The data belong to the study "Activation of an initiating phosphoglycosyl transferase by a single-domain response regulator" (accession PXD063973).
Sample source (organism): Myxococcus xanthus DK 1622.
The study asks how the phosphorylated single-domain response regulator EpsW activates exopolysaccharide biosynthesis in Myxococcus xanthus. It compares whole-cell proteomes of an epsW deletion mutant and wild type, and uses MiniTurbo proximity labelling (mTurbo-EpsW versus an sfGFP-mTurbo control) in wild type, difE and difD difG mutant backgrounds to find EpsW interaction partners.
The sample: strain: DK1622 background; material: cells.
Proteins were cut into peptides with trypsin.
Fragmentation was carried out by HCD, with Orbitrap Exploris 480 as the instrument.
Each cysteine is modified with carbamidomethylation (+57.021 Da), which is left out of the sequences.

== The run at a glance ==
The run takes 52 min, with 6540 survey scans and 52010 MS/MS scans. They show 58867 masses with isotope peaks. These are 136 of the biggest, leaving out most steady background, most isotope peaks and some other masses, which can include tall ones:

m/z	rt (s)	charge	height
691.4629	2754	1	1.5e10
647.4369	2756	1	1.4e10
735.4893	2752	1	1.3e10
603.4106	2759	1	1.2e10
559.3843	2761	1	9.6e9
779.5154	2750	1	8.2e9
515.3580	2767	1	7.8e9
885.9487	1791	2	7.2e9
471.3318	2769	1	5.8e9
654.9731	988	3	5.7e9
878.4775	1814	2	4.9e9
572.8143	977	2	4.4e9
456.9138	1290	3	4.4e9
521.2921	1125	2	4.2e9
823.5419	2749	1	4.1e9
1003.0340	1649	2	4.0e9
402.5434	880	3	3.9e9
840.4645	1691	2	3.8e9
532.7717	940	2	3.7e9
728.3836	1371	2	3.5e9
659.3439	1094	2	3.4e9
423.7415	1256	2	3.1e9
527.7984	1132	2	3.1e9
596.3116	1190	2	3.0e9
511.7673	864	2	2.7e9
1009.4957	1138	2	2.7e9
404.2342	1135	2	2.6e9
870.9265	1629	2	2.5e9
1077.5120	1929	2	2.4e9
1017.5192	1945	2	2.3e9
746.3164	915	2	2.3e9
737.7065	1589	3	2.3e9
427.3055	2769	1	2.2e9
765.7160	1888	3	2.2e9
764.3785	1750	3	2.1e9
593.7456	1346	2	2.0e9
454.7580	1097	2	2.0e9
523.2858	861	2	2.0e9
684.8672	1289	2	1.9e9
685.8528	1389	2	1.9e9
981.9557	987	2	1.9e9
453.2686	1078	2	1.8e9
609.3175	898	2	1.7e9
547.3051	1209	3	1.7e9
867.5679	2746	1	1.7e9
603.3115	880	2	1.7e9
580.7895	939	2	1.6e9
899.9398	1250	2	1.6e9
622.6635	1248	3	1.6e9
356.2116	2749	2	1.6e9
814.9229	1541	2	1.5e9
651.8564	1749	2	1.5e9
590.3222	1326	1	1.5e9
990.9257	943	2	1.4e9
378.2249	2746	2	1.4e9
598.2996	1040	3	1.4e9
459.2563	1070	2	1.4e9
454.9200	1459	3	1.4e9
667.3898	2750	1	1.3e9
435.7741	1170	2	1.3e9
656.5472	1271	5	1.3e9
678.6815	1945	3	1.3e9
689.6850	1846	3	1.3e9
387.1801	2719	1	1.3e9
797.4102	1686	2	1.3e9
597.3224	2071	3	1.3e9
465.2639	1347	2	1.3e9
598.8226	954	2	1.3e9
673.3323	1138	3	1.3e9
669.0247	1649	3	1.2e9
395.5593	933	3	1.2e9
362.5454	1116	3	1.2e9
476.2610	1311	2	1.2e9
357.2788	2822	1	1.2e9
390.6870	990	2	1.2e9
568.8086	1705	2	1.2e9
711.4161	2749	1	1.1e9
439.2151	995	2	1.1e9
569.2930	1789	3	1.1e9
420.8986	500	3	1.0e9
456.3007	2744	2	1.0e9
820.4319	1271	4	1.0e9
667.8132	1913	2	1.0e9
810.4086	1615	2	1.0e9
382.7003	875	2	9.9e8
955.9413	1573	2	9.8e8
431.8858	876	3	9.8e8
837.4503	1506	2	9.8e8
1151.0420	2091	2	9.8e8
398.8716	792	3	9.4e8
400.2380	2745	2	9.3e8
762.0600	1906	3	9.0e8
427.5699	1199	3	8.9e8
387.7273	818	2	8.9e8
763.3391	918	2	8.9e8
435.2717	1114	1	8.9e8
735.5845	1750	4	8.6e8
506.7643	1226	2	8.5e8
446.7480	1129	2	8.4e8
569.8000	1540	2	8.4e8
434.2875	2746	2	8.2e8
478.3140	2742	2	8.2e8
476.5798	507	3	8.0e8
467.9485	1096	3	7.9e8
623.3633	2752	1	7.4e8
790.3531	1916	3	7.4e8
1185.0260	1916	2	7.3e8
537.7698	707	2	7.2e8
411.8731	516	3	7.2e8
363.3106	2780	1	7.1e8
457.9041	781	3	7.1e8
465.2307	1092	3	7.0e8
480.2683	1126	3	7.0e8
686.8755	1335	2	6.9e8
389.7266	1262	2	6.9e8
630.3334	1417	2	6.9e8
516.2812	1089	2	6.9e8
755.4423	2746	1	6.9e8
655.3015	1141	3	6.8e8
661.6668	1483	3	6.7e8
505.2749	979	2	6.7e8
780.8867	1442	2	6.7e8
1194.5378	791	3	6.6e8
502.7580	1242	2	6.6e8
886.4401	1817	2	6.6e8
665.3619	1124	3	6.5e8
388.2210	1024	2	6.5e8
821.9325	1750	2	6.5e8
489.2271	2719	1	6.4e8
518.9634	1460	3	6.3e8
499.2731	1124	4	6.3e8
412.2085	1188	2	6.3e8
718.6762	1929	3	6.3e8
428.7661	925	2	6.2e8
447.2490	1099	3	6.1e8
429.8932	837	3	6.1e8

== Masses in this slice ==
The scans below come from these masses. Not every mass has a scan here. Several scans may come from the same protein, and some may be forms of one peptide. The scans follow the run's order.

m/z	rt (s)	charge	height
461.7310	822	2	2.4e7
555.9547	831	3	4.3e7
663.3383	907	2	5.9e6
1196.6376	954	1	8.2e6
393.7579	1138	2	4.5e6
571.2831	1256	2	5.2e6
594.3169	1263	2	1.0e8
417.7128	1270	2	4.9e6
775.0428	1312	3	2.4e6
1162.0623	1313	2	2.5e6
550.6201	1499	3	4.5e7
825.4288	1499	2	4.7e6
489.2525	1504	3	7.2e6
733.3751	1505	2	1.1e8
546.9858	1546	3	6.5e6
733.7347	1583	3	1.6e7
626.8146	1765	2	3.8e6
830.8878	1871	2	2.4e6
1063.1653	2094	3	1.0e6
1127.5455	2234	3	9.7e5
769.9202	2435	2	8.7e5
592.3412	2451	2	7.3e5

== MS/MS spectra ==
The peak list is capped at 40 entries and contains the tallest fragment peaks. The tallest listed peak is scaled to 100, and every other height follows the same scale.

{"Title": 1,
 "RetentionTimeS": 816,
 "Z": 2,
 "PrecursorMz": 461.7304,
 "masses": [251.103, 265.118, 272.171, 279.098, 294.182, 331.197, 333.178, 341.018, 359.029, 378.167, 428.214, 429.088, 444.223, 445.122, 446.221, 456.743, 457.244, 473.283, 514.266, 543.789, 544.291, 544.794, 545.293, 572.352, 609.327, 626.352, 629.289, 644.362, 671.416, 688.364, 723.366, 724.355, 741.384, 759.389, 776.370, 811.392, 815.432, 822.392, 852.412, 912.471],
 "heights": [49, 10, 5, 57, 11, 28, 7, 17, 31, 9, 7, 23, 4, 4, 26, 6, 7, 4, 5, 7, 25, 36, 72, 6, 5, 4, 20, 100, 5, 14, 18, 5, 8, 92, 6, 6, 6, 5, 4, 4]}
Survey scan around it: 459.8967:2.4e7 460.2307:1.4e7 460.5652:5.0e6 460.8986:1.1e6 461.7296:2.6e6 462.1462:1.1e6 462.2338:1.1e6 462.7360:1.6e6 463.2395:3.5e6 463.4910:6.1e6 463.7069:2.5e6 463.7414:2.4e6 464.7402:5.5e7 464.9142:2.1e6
Assignments: 331.197 y3, 446.221 y4, 545.293 y5, 644.362 y6, 759.389 y7, 279.098 b2, 378.167 b3, 428.214 y4-H2O, 626.352 y6-H2O, 741.384 y7-H2O, 251.103 a2
Peptide: YDVVDSPK
Probability: 0.99

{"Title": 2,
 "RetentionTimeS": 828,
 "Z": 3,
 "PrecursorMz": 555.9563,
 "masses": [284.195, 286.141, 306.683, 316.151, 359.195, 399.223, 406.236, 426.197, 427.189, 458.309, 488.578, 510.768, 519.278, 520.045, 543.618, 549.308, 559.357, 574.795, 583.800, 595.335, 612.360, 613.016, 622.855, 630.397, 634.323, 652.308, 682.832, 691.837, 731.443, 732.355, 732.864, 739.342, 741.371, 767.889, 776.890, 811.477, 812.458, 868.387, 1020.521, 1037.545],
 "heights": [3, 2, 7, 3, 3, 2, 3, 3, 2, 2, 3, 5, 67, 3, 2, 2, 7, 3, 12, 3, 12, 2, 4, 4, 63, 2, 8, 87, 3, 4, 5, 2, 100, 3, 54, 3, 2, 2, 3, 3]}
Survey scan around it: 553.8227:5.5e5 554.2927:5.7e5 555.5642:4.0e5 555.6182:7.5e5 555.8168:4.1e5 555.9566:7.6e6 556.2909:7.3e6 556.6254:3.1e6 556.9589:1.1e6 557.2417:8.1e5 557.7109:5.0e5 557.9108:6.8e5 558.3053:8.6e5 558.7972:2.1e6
Assignments: 612.360 y5, 306.683 y5++, 1037.545 y9, 519.278 y9++, 583.800 y10++, 634.323 y11++, 691.837 y12++, 741.371 y13++, 776.890 y14++, 284.195 b3, 399.223 b4, 595.335 y5-NH3, 1020.521 y9-NH3, 510.768 y9-NH3++, 574.795 y10-H2O++, 682.832 y12-H2O++, 732.864 y13-NH3++, 767.889 y14-H2O++, 286.141 internal AVD, 316.151 internal VDT, 426.197 internal EPQA
Peptide: IAVDTEPQAEPRPSR
Probability: 0.99

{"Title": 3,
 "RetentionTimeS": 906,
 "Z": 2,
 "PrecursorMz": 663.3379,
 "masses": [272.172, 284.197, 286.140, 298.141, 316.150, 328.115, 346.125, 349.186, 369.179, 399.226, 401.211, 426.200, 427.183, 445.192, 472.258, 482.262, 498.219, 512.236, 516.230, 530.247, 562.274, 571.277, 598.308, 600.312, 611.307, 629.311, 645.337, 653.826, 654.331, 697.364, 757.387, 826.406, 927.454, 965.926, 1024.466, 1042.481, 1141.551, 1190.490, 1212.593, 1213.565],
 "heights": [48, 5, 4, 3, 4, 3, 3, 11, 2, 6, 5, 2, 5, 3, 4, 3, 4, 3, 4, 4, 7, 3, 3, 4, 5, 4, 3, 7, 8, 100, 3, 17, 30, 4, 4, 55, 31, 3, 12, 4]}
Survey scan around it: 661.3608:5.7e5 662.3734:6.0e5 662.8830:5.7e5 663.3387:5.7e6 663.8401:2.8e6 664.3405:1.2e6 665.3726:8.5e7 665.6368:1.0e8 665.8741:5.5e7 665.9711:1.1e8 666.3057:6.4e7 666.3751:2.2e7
Against scan 2, the neutral mass is about 340.19 Da lighter. Recurring here: that scan's b3 and b4. Shifted by that mass, divided by the ion's charge: scan 2's y5 to 272.172 (y2 here), y9 to 697.364 (y6 here), y9++ to 349.186 (y6++ here), y13++ to 571.277 (y10++ here).
Assignments: 272.172 y2, 401.211 y3, 600.312 y5, 697.364 y6, 349.186 y6++, 826.406 y7, 927.454 y8, 1042.481 y9, 1141.551 y10, 571.277 y10++, 1212.593 y11, 284.197 b3, 399.226 b4, 629.311 b6, 1024.466 y9-H2O, 562.274 y10-H2O++, 482.262 b5-H2O, 611.307 b6-H2O, 654.331 precursor-H2O++, 286.140 internal AVD, 298.141 internal AEP, 316.150 internal VDT, 328.115 internal DTE-H2O, 346.125 internal DTE, 426.200 internal EPQA, 445.192 internal VDTE
Peptide: IAVDTEPQAEPR
Probability: 0.99

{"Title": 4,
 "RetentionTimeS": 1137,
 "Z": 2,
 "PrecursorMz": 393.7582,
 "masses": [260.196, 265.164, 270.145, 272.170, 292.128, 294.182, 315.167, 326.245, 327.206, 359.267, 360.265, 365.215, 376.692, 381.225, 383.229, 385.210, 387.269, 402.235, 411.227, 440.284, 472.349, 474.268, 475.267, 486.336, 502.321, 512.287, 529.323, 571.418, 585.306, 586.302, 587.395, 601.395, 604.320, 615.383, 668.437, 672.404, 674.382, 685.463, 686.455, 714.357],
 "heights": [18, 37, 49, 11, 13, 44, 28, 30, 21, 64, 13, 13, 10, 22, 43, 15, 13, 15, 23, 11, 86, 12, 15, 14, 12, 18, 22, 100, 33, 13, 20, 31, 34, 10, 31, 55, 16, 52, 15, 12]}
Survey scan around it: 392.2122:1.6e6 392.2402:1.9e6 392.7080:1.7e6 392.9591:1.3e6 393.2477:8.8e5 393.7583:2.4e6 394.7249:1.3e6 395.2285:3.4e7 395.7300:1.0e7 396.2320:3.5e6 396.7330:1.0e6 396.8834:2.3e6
Assignments: 359.267 y3, 472.349 y4, 571.418 y5, 685.463 y6, 315.167 b3, 668.437 y6-NH3, 411.227 b4-NH3, 326.245 internal VLI, 327.206 internal NVL, 440.284 internal NVLI
Peptide: TNVLIVK
Probability: 0.90

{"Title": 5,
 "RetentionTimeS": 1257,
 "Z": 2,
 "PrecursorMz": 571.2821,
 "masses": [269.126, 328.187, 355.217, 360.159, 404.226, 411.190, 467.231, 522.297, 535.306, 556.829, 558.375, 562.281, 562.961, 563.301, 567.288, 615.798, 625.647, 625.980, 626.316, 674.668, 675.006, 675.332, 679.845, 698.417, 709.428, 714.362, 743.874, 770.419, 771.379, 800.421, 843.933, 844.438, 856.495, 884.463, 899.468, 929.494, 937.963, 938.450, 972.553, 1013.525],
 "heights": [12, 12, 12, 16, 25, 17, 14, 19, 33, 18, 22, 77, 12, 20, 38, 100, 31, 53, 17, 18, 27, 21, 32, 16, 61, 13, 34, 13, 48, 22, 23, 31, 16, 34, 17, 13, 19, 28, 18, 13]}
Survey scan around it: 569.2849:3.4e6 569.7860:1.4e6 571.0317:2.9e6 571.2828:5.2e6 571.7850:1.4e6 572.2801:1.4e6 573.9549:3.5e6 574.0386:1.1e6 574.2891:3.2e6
Assignments: 404.226 y4, 567.288 y5, 714.362 y6, 771.379 y7, 884.463 y8, 411.190 b4-NH3, 562.281 precursor-H2O++
Peptide: QELGFYATGR
Probability: 0.90

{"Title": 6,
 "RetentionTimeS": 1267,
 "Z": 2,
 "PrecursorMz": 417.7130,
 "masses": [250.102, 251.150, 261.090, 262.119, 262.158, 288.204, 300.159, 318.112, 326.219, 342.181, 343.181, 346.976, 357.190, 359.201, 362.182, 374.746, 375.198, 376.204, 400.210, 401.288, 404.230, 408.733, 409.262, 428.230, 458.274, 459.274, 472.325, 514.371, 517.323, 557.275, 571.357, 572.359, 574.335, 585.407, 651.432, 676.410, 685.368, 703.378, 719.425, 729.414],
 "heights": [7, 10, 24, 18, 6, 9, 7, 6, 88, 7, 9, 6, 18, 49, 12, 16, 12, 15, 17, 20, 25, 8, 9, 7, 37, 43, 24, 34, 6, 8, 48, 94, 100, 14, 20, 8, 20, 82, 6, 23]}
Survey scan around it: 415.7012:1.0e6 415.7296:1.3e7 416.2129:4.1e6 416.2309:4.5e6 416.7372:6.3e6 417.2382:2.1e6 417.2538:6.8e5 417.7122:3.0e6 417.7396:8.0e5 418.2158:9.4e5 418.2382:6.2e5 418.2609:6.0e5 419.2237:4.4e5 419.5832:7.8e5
Assignments: 404.230 y3, 574.335 y5, 703.378 y6, 261.090 b2, 318.112 b3, 685.368 y6-H2O, 357.190 internal GLW, 428.230 internal GLWA
Peptide: MEGLWAK
Probability: 0.90

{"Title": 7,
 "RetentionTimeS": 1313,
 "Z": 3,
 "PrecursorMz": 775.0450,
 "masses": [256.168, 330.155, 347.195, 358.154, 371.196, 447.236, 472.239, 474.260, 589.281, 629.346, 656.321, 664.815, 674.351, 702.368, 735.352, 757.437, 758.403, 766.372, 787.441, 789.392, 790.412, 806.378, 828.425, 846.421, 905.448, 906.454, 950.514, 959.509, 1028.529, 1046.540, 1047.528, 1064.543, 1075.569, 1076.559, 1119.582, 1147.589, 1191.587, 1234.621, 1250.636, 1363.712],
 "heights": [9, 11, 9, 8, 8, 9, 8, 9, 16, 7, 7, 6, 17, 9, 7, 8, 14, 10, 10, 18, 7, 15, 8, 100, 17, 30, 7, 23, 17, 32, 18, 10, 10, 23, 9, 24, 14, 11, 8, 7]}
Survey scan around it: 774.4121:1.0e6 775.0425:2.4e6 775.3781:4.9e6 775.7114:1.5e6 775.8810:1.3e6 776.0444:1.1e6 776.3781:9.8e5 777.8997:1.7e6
Assignments: 474.260 y4, 589.281 y5, 702.368 y6, 789.392 y7, 846.421 y8, 959.509 y9, 1046.540 y10, 1147.589 y11, 256.168 b3, 371.196 b4, 472.239 b5, 828.425 y8-H2O, 1028.529 y10-H2O, 766.372 y15-NH3++, 656.321 b7-H2O
Peptide: AIADTTTTSADQTSLGSLDTEPK
Probability: 0.99

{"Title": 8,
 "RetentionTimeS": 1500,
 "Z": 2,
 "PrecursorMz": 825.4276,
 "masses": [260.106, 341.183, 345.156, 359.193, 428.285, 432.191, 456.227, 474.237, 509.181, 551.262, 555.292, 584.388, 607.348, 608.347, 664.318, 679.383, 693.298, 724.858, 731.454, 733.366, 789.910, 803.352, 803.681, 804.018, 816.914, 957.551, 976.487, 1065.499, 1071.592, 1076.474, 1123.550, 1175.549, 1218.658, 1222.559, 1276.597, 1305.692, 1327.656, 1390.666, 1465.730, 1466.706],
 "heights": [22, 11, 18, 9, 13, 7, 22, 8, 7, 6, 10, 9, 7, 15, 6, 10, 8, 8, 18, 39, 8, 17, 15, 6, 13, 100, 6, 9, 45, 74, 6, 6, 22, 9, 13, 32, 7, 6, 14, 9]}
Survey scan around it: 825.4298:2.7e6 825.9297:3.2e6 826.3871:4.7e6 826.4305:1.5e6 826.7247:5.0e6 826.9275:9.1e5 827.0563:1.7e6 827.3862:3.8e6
Assignments: 428.285 y4, 584.388 y5, 731.454 y6, 957.551 y8, 1071.592 y9, 1218.658 y10, 1305.692 y11, 1465.730 y12, 733.366 y12++, 789.910 y13++, 345.156 b3, 432.191 b4, 693.298 b6, 1222.559 b10, 1390.666 b12, 724.858 y12-NH3++, 816.914 precursor-NH3++, 509.181 internal CSFN
Peptide: ALCSFNPEFRPALK
Probability: 0.99

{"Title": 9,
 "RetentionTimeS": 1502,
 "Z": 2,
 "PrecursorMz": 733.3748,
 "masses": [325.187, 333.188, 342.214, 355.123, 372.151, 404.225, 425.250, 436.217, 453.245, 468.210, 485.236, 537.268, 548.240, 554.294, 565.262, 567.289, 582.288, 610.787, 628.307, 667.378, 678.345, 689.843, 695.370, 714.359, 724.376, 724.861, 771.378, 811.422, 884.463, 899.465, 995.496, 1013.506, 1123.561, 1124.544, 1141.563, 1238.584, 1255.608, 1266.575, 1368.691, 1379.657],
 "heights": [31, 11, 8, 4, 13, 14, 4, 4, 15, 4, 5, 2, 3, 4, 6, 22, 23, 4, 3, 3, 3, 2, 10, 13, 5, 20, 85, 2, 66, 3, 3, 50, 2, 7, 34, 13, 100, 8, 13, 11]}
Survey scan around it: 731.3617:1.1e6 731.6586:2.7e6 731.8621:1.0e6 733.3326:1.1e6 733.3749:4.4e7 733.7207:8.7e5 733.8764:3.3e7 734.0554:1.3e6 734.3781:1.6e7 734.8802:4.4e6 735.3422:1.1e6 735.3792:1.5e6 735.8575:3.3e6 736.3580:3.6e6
Relative to scan 5, this peptide measures about 324.19 Da heavier. Shared peaks include that scan's y4, y5, y6, y7 and y8.
Assignments: 333.188 y3, 404.225 y4, 567.289 y5, 714.359 y6, 771.378 y7, 884.463 y8, 1013.506 y9, 1141.563 y10, 1255.608 y11, 628.307 y11++, 1368.691 y12, 325.187 b3, 453.245 b4, 582.288 b5, 695.370 b6, 899.465 b8, 995.496 y9-H2O, 1123.561 y10-H2O, 1124.544 y10-NH3, 1238.584 y11-NH3, 436.217 b4-NH3, 565.262 b5-NH3, 678.345 b6-NH3, 425.250 a4, 554.294 a5, 667.378 a6, 724.376 precursor-H2O++, 724.861 precursor-NH3++, 372.151 internal NQE, 485.236 internal INQE
Peptide: PINQELGFYATGR
Probability: 0.99

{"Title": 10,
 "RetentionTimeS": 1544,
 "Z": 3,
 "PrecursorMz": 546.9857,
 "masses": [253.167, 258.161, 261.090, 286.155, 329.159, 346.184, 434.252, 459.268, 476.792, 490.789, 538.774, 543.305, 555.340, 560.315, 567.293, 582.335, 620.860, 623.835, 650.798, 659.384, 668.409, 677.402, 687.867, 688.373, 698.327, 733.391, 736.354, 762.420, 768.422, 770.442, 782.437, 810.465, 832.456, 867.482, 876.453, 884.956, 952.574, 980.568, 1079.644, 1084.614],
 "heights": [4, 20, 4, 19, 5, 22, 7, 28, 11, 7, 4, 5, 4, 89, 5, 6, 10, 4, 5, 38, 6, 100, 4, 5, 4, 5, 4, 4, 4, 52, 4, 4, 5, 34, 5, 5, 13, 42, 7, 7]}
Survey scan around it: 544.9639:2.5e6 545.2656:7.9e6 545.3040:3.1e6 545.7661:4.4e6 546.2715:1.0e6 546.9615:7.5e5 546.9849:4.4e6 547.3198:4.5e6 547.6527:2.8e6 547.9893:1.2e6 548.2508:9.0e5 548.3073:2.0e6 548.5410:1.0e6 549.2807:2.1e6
Assignments: 346.184 y3, 459.268 y4, 560.315 y5, 659.384 y6, 1084.614 y11, 620.860 y12++, 677.402 y13++, 770.442 y14++, 286.155 b2, 555.340 b4, 810.465 b7, 867.482 b8, 980.568 b9, 490.789 b9++, 1079.644 b10, 329.159 y3-NH3, 582.335 b11-NH3++, 258.161 a2, 952.574 a9
Peptide: VWIRPGTGLVTINGR
Probability: 0.99

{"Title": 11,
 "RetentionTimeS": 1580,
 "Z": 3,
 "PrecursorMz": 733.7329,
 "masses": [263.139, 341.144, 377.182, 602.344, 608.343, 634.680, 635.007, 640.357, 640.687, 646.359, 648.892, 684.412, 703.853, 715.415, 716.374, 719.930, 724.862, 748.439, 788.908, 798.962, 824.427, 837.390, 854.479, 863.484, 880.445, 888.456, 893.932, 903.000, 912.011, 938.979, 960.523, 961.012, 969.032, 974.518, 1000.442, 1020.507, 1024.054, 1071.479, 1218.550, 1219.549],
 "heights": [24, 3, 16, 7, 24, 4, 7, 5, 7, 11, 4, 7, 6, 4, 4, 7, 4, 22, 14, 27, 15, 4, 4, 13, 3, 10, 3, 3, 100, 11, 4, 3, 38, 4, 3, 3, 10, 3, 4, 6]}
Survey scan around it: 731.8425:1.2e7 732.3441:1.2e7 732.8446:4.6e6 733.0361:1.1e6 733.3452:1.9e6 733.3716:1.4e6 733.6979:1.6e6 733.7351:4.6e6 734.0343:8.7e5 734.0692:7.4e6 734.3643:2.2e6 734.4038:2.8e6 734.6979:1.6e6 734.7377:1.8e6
Assignments: 715.415 y7, 648.892 y12++, 684.412 y13++, 719.930 y14++, 748.439 y15++, 798.962 y16++, 863.484 y17++, 912.011 y18++, 608.343 y18+++, 969.032 y19++, 646.359 y19+++, 263.139 b2, 377.182 b3, 854.479 y8-NH3, 903.000 y18-H2O++, 960.523 b19-H2O++, 961.012 b19-NH3++, 341.144 internal NPE
Peptide: YVNPETGAAQLALRPATLASR
Probability: 0.90

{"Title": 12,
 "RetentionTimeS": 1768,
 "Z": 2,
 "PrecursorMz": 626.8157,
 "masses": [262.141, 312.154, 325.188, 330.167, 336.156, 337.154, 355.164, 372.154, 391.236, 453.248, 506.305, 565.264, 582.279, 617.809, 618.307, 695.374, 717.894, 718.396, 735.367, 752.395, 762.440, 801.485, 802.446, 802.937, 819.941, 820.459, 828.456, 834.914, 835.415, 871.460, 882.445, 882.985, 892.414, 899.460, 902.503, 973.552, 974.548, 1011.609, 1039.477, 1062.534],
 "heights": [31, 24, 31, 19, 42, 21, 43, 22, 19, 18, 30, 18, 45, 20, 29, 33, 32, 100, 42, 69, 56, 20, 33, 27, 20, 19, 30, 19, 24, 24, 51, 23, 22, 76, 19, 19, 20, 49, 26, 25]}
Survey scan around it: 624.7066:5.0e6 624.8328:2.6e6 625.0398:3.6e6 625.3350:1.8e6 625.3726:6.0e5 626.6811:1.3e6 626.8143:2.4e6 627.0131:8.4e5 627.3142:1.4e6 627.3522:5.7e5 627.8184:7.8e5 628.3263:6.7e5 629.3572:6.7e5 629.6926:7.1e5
Compared with scan 9, the neutral mass is about 213.12 Da lighter. Recurring here: that scan's b3, b4, b5, b6 and b8.
Assignments: 325.188 b3, 453.248 b4, 582.279 b5, 695.374 b6, 752.395 b7, 899.460 b8, 1062.534 b9, 336.156 y3-H2O, 565.264 b5-NH3, 735.367 b7-NH3, 882.445 b8-NH3, 617.809 precursor-H2O++, 618.307 precursor-NH3++, 372.154 internal NQE
Peptide: PINQELGFYAT
Probability: 0.99

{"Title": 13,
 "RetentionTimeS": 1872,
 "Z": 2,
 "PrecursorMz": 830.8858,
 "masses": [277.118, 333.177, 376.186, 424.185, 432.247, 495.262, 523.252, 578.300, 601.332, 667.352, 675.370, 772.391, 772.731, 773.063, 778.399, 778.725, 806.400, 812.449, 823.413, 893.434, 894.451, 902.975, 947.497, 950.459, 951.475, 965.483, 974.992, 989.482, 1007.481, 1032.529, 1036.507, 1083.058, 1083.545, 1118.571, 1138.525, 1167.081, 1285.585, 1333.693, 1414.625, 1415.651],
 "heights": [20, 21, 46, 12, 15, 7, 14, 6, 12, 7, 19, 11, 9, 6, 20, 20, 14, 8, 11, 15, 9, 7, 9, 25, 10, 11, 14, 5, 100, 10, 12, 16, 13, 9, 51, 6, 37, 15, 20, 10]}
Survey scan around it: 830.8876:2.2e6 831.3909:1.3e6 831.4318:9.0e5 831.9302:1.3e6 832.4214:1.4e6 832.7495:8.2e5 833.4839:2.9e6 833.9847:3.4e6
Assignments: 333.177 y3, 432.247 y4, 675.370 y7, 806.400 y8, 893.434 y9, 950.459 y10, 1007.481 y11, 1138.525 y12, 1285.585 y13, 1414.625 y14, 376.186 b3, 523.252 b4, 989.482 y11-H2O, 495.262 a4, 277.118 internal FE, 424.185 internal FEF
Peptide: VFEFMGGSMGSVVGEK
Probability: 0.99

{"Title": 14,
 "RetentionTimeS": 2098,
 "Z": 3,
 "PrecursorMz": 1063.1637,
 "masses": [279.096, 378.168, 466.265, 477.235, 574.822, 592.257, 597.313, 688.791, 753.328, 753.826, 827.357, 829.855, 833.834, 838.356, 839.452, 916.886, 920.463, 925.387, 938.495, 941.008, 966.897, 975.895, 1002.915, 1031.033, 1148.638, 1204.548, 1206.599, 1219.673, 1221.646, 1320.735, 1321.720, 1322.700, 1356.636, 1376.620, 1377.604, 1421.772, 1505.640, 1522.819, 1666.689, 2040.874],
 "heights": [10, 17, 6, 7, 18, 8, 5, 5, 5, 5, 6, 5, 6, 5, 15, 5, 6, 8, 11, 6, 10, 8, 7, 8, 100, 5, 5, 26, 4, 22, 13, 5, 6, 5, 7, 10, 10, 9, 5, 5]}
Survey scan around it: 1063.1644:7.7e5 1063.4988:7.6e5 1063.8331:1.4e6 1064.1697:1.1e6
Assignments: 466.265 y4, 597.313 y5, 938.495 y8, 1148.638 y10, 574.822 y10++, 1219.673 y11, 1320.735 y12, 1421.772 y13, 1522.819 y14, 279.096 b2, 378.168 b3, 477.235 b4, 592.257 b5, 1204.548 b11, 1376.620 b13, 688.791 b13++, 1505.640 b14, 753.328 b14++, 925.387 b17-H2O++, 975.895 b18-H2O++, 753.826 b14++ M+1
Peptide: YDVVDSPKDANGDECTTTAPLVELMGVYK
Probability: 0.99

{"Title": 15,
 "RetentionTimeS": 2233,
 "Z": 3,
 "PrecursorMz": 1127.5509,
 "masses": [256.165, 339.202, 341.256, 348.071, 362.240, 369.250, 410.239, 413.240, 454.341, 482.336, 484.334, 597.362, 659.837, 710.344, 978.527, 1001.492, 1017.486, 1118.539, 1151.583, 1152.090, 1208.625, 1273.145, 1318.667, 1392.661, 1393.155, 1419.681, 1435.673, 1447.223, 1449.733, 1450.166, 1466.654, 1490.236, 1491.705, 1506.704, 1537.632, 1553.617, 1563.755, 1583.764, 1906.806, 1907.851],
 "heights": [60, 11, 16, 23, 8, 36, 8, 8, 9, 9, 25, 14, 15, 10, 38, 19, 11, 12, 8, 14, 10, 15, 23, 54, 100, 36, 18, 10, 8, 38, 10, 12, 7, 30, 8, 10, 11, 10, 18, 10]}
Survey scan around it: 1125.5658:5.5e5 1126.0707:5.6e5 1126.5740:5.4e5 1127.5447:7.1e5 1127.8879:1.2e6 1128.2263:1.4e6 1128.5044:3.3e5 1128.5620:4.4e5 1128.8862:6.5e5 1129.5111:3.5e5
Assignments: 362.240 y3, 978.527 y9, 1318.667 y12, 659.837 y12++, 1392.661 y24++, 1450.166 y25++, 1506.704 y26++, 256.165 b3, 369.250 b4, 482.336 b5, 597.362 b6, 341.256 a4, 454.341 a5, 413.240 internal ALLD, 1393.155 y24++ M+1
Peptide: LAALLDPDSFEEFDKELEPQDPLGFSDSKK
Probability: 0.60

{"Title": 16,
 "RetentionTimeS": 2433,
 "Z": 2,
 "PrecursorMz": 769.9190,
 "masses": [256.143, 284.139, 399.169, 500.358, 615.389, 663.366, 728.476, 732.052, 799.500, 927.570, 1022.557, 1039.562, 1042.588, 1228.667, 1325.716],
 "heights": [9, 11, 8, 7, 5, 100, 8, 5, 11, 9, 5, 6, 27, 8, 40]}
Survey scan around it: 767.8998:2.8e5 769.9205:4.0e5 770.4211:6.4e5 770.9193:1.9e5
Assignments: 500.358 y4, 615.389 y5, 728.476 y6, 799.500 y7, 927.570 y8, 1042.588 y9, 1228.667 y10, 1325.716 y11, 663.366 y11++, 256.143 internal PW-CO, 284.139 internal PW, 399.169 internal PWD
Peptide: NVPWDQALDLVLR
Probability: 0.99

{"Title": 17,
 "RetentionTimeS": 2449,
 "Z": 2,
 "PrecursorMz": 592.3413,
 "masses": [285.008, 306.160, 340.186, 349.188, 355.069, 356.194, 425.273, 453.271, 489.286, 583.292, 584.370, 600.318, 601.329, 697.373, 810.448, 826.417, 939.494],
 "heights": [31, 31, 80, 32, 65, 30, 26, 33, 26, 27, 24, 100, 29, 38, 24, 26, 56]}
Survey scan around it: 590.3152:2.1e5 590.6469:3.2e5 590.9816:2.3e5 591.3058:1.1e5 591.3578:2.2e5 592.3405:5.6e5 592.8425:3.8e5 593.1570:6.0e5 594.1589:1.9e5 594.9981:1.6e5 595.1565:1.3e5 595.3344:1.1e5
Assignments: 584.370 y5, 600.318 b5, 697.373 b6, 810.448 b7, 939.494 b8, 583.292 b5-NH3, 340.186 internal PLE, 356.194 internal LNQ, 453.271 internal PLEI
Peptide: MILNQPLEIL
Probability: 0.85

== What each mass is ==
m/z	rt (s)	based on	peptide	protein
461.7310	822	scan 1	YDVVDSPK	mlpA
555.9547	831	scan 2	IAVDTEPQAEPRPSR	accD
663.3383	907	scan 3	IAVDTEPQAEPR	accD
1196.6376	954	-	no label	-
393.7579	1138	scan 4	TNVLIVK	pilQ
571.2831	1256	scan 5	QELGFYATGR	rpsI
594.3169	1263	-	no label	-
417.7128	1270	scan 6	MEGLWAK	accD
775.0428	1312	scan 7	AIADTTTTSADQTSLGSLDTEPK	mlpA
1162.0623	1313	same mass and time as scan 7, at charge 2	AIADTTTTSADQTSLGSLDTEPK	mlpA
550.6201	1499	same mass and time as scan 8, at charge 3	ALCSFNPEFRPALK	rpsI
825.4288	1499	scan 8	ALCSFNPEFRPALK	rpsI
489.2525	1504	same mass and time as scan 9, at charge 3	PINQELGFYATGR	rpsI
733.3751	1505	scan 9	PINQELGFYATGR	rpsI
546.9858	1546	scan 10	VWIRPGTGLVTINGR	rpsI
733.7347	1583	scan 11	YVNPETGAAQLALRPATLASR	mlpA
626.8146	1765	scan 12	PINQELGFYAT	rpsI
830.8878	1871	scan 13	VFEFMGGSMGSVVGEK	accD
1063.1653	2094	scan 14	YDVVDSPKDANGDECTTTAPLVELMGVYK	mlpA
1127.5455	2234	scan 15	LAALLDPDSFEEFDKELEPQDPLGFSDSKK (uncertain)	accD, if the peptide is right
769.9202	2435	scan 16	NVPWDQALDLVLR	pilQ
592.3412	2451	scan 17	MILNQPLEIL	rpsI

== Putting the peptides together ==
- Scans 1, 7, 11 and 14: 4 peptides of Putative lipoprotein MlpA (mlpA, P38371). These scans cover residues 43-115 of its 236 residues.
- Scans 2, 3, 6 and 13: 4 peptides of Acetyl-coenzyme A carboxylase carboxyl transferase subunit beta (accD, Q1D8V2). These scans cover residues 10-31 and 131-146 of its 283 residues. Scan 15 may belong here too.
- Scans 4 and 16: 2 peptides of Type IV pilus secretin PilQ (pilQ, Q1D0B4). These scans cover residues 522-534 and 610-616 of its 901 residues.
- Scans 5, 8, 9, 10, 12 and 17: 6 peptides of Small ribosomal subunit protein uS9 (rpsI, Q1DAU4). These scans cover residues 2-14, 22-36, 49-58 and 89-102 of its 133 residues.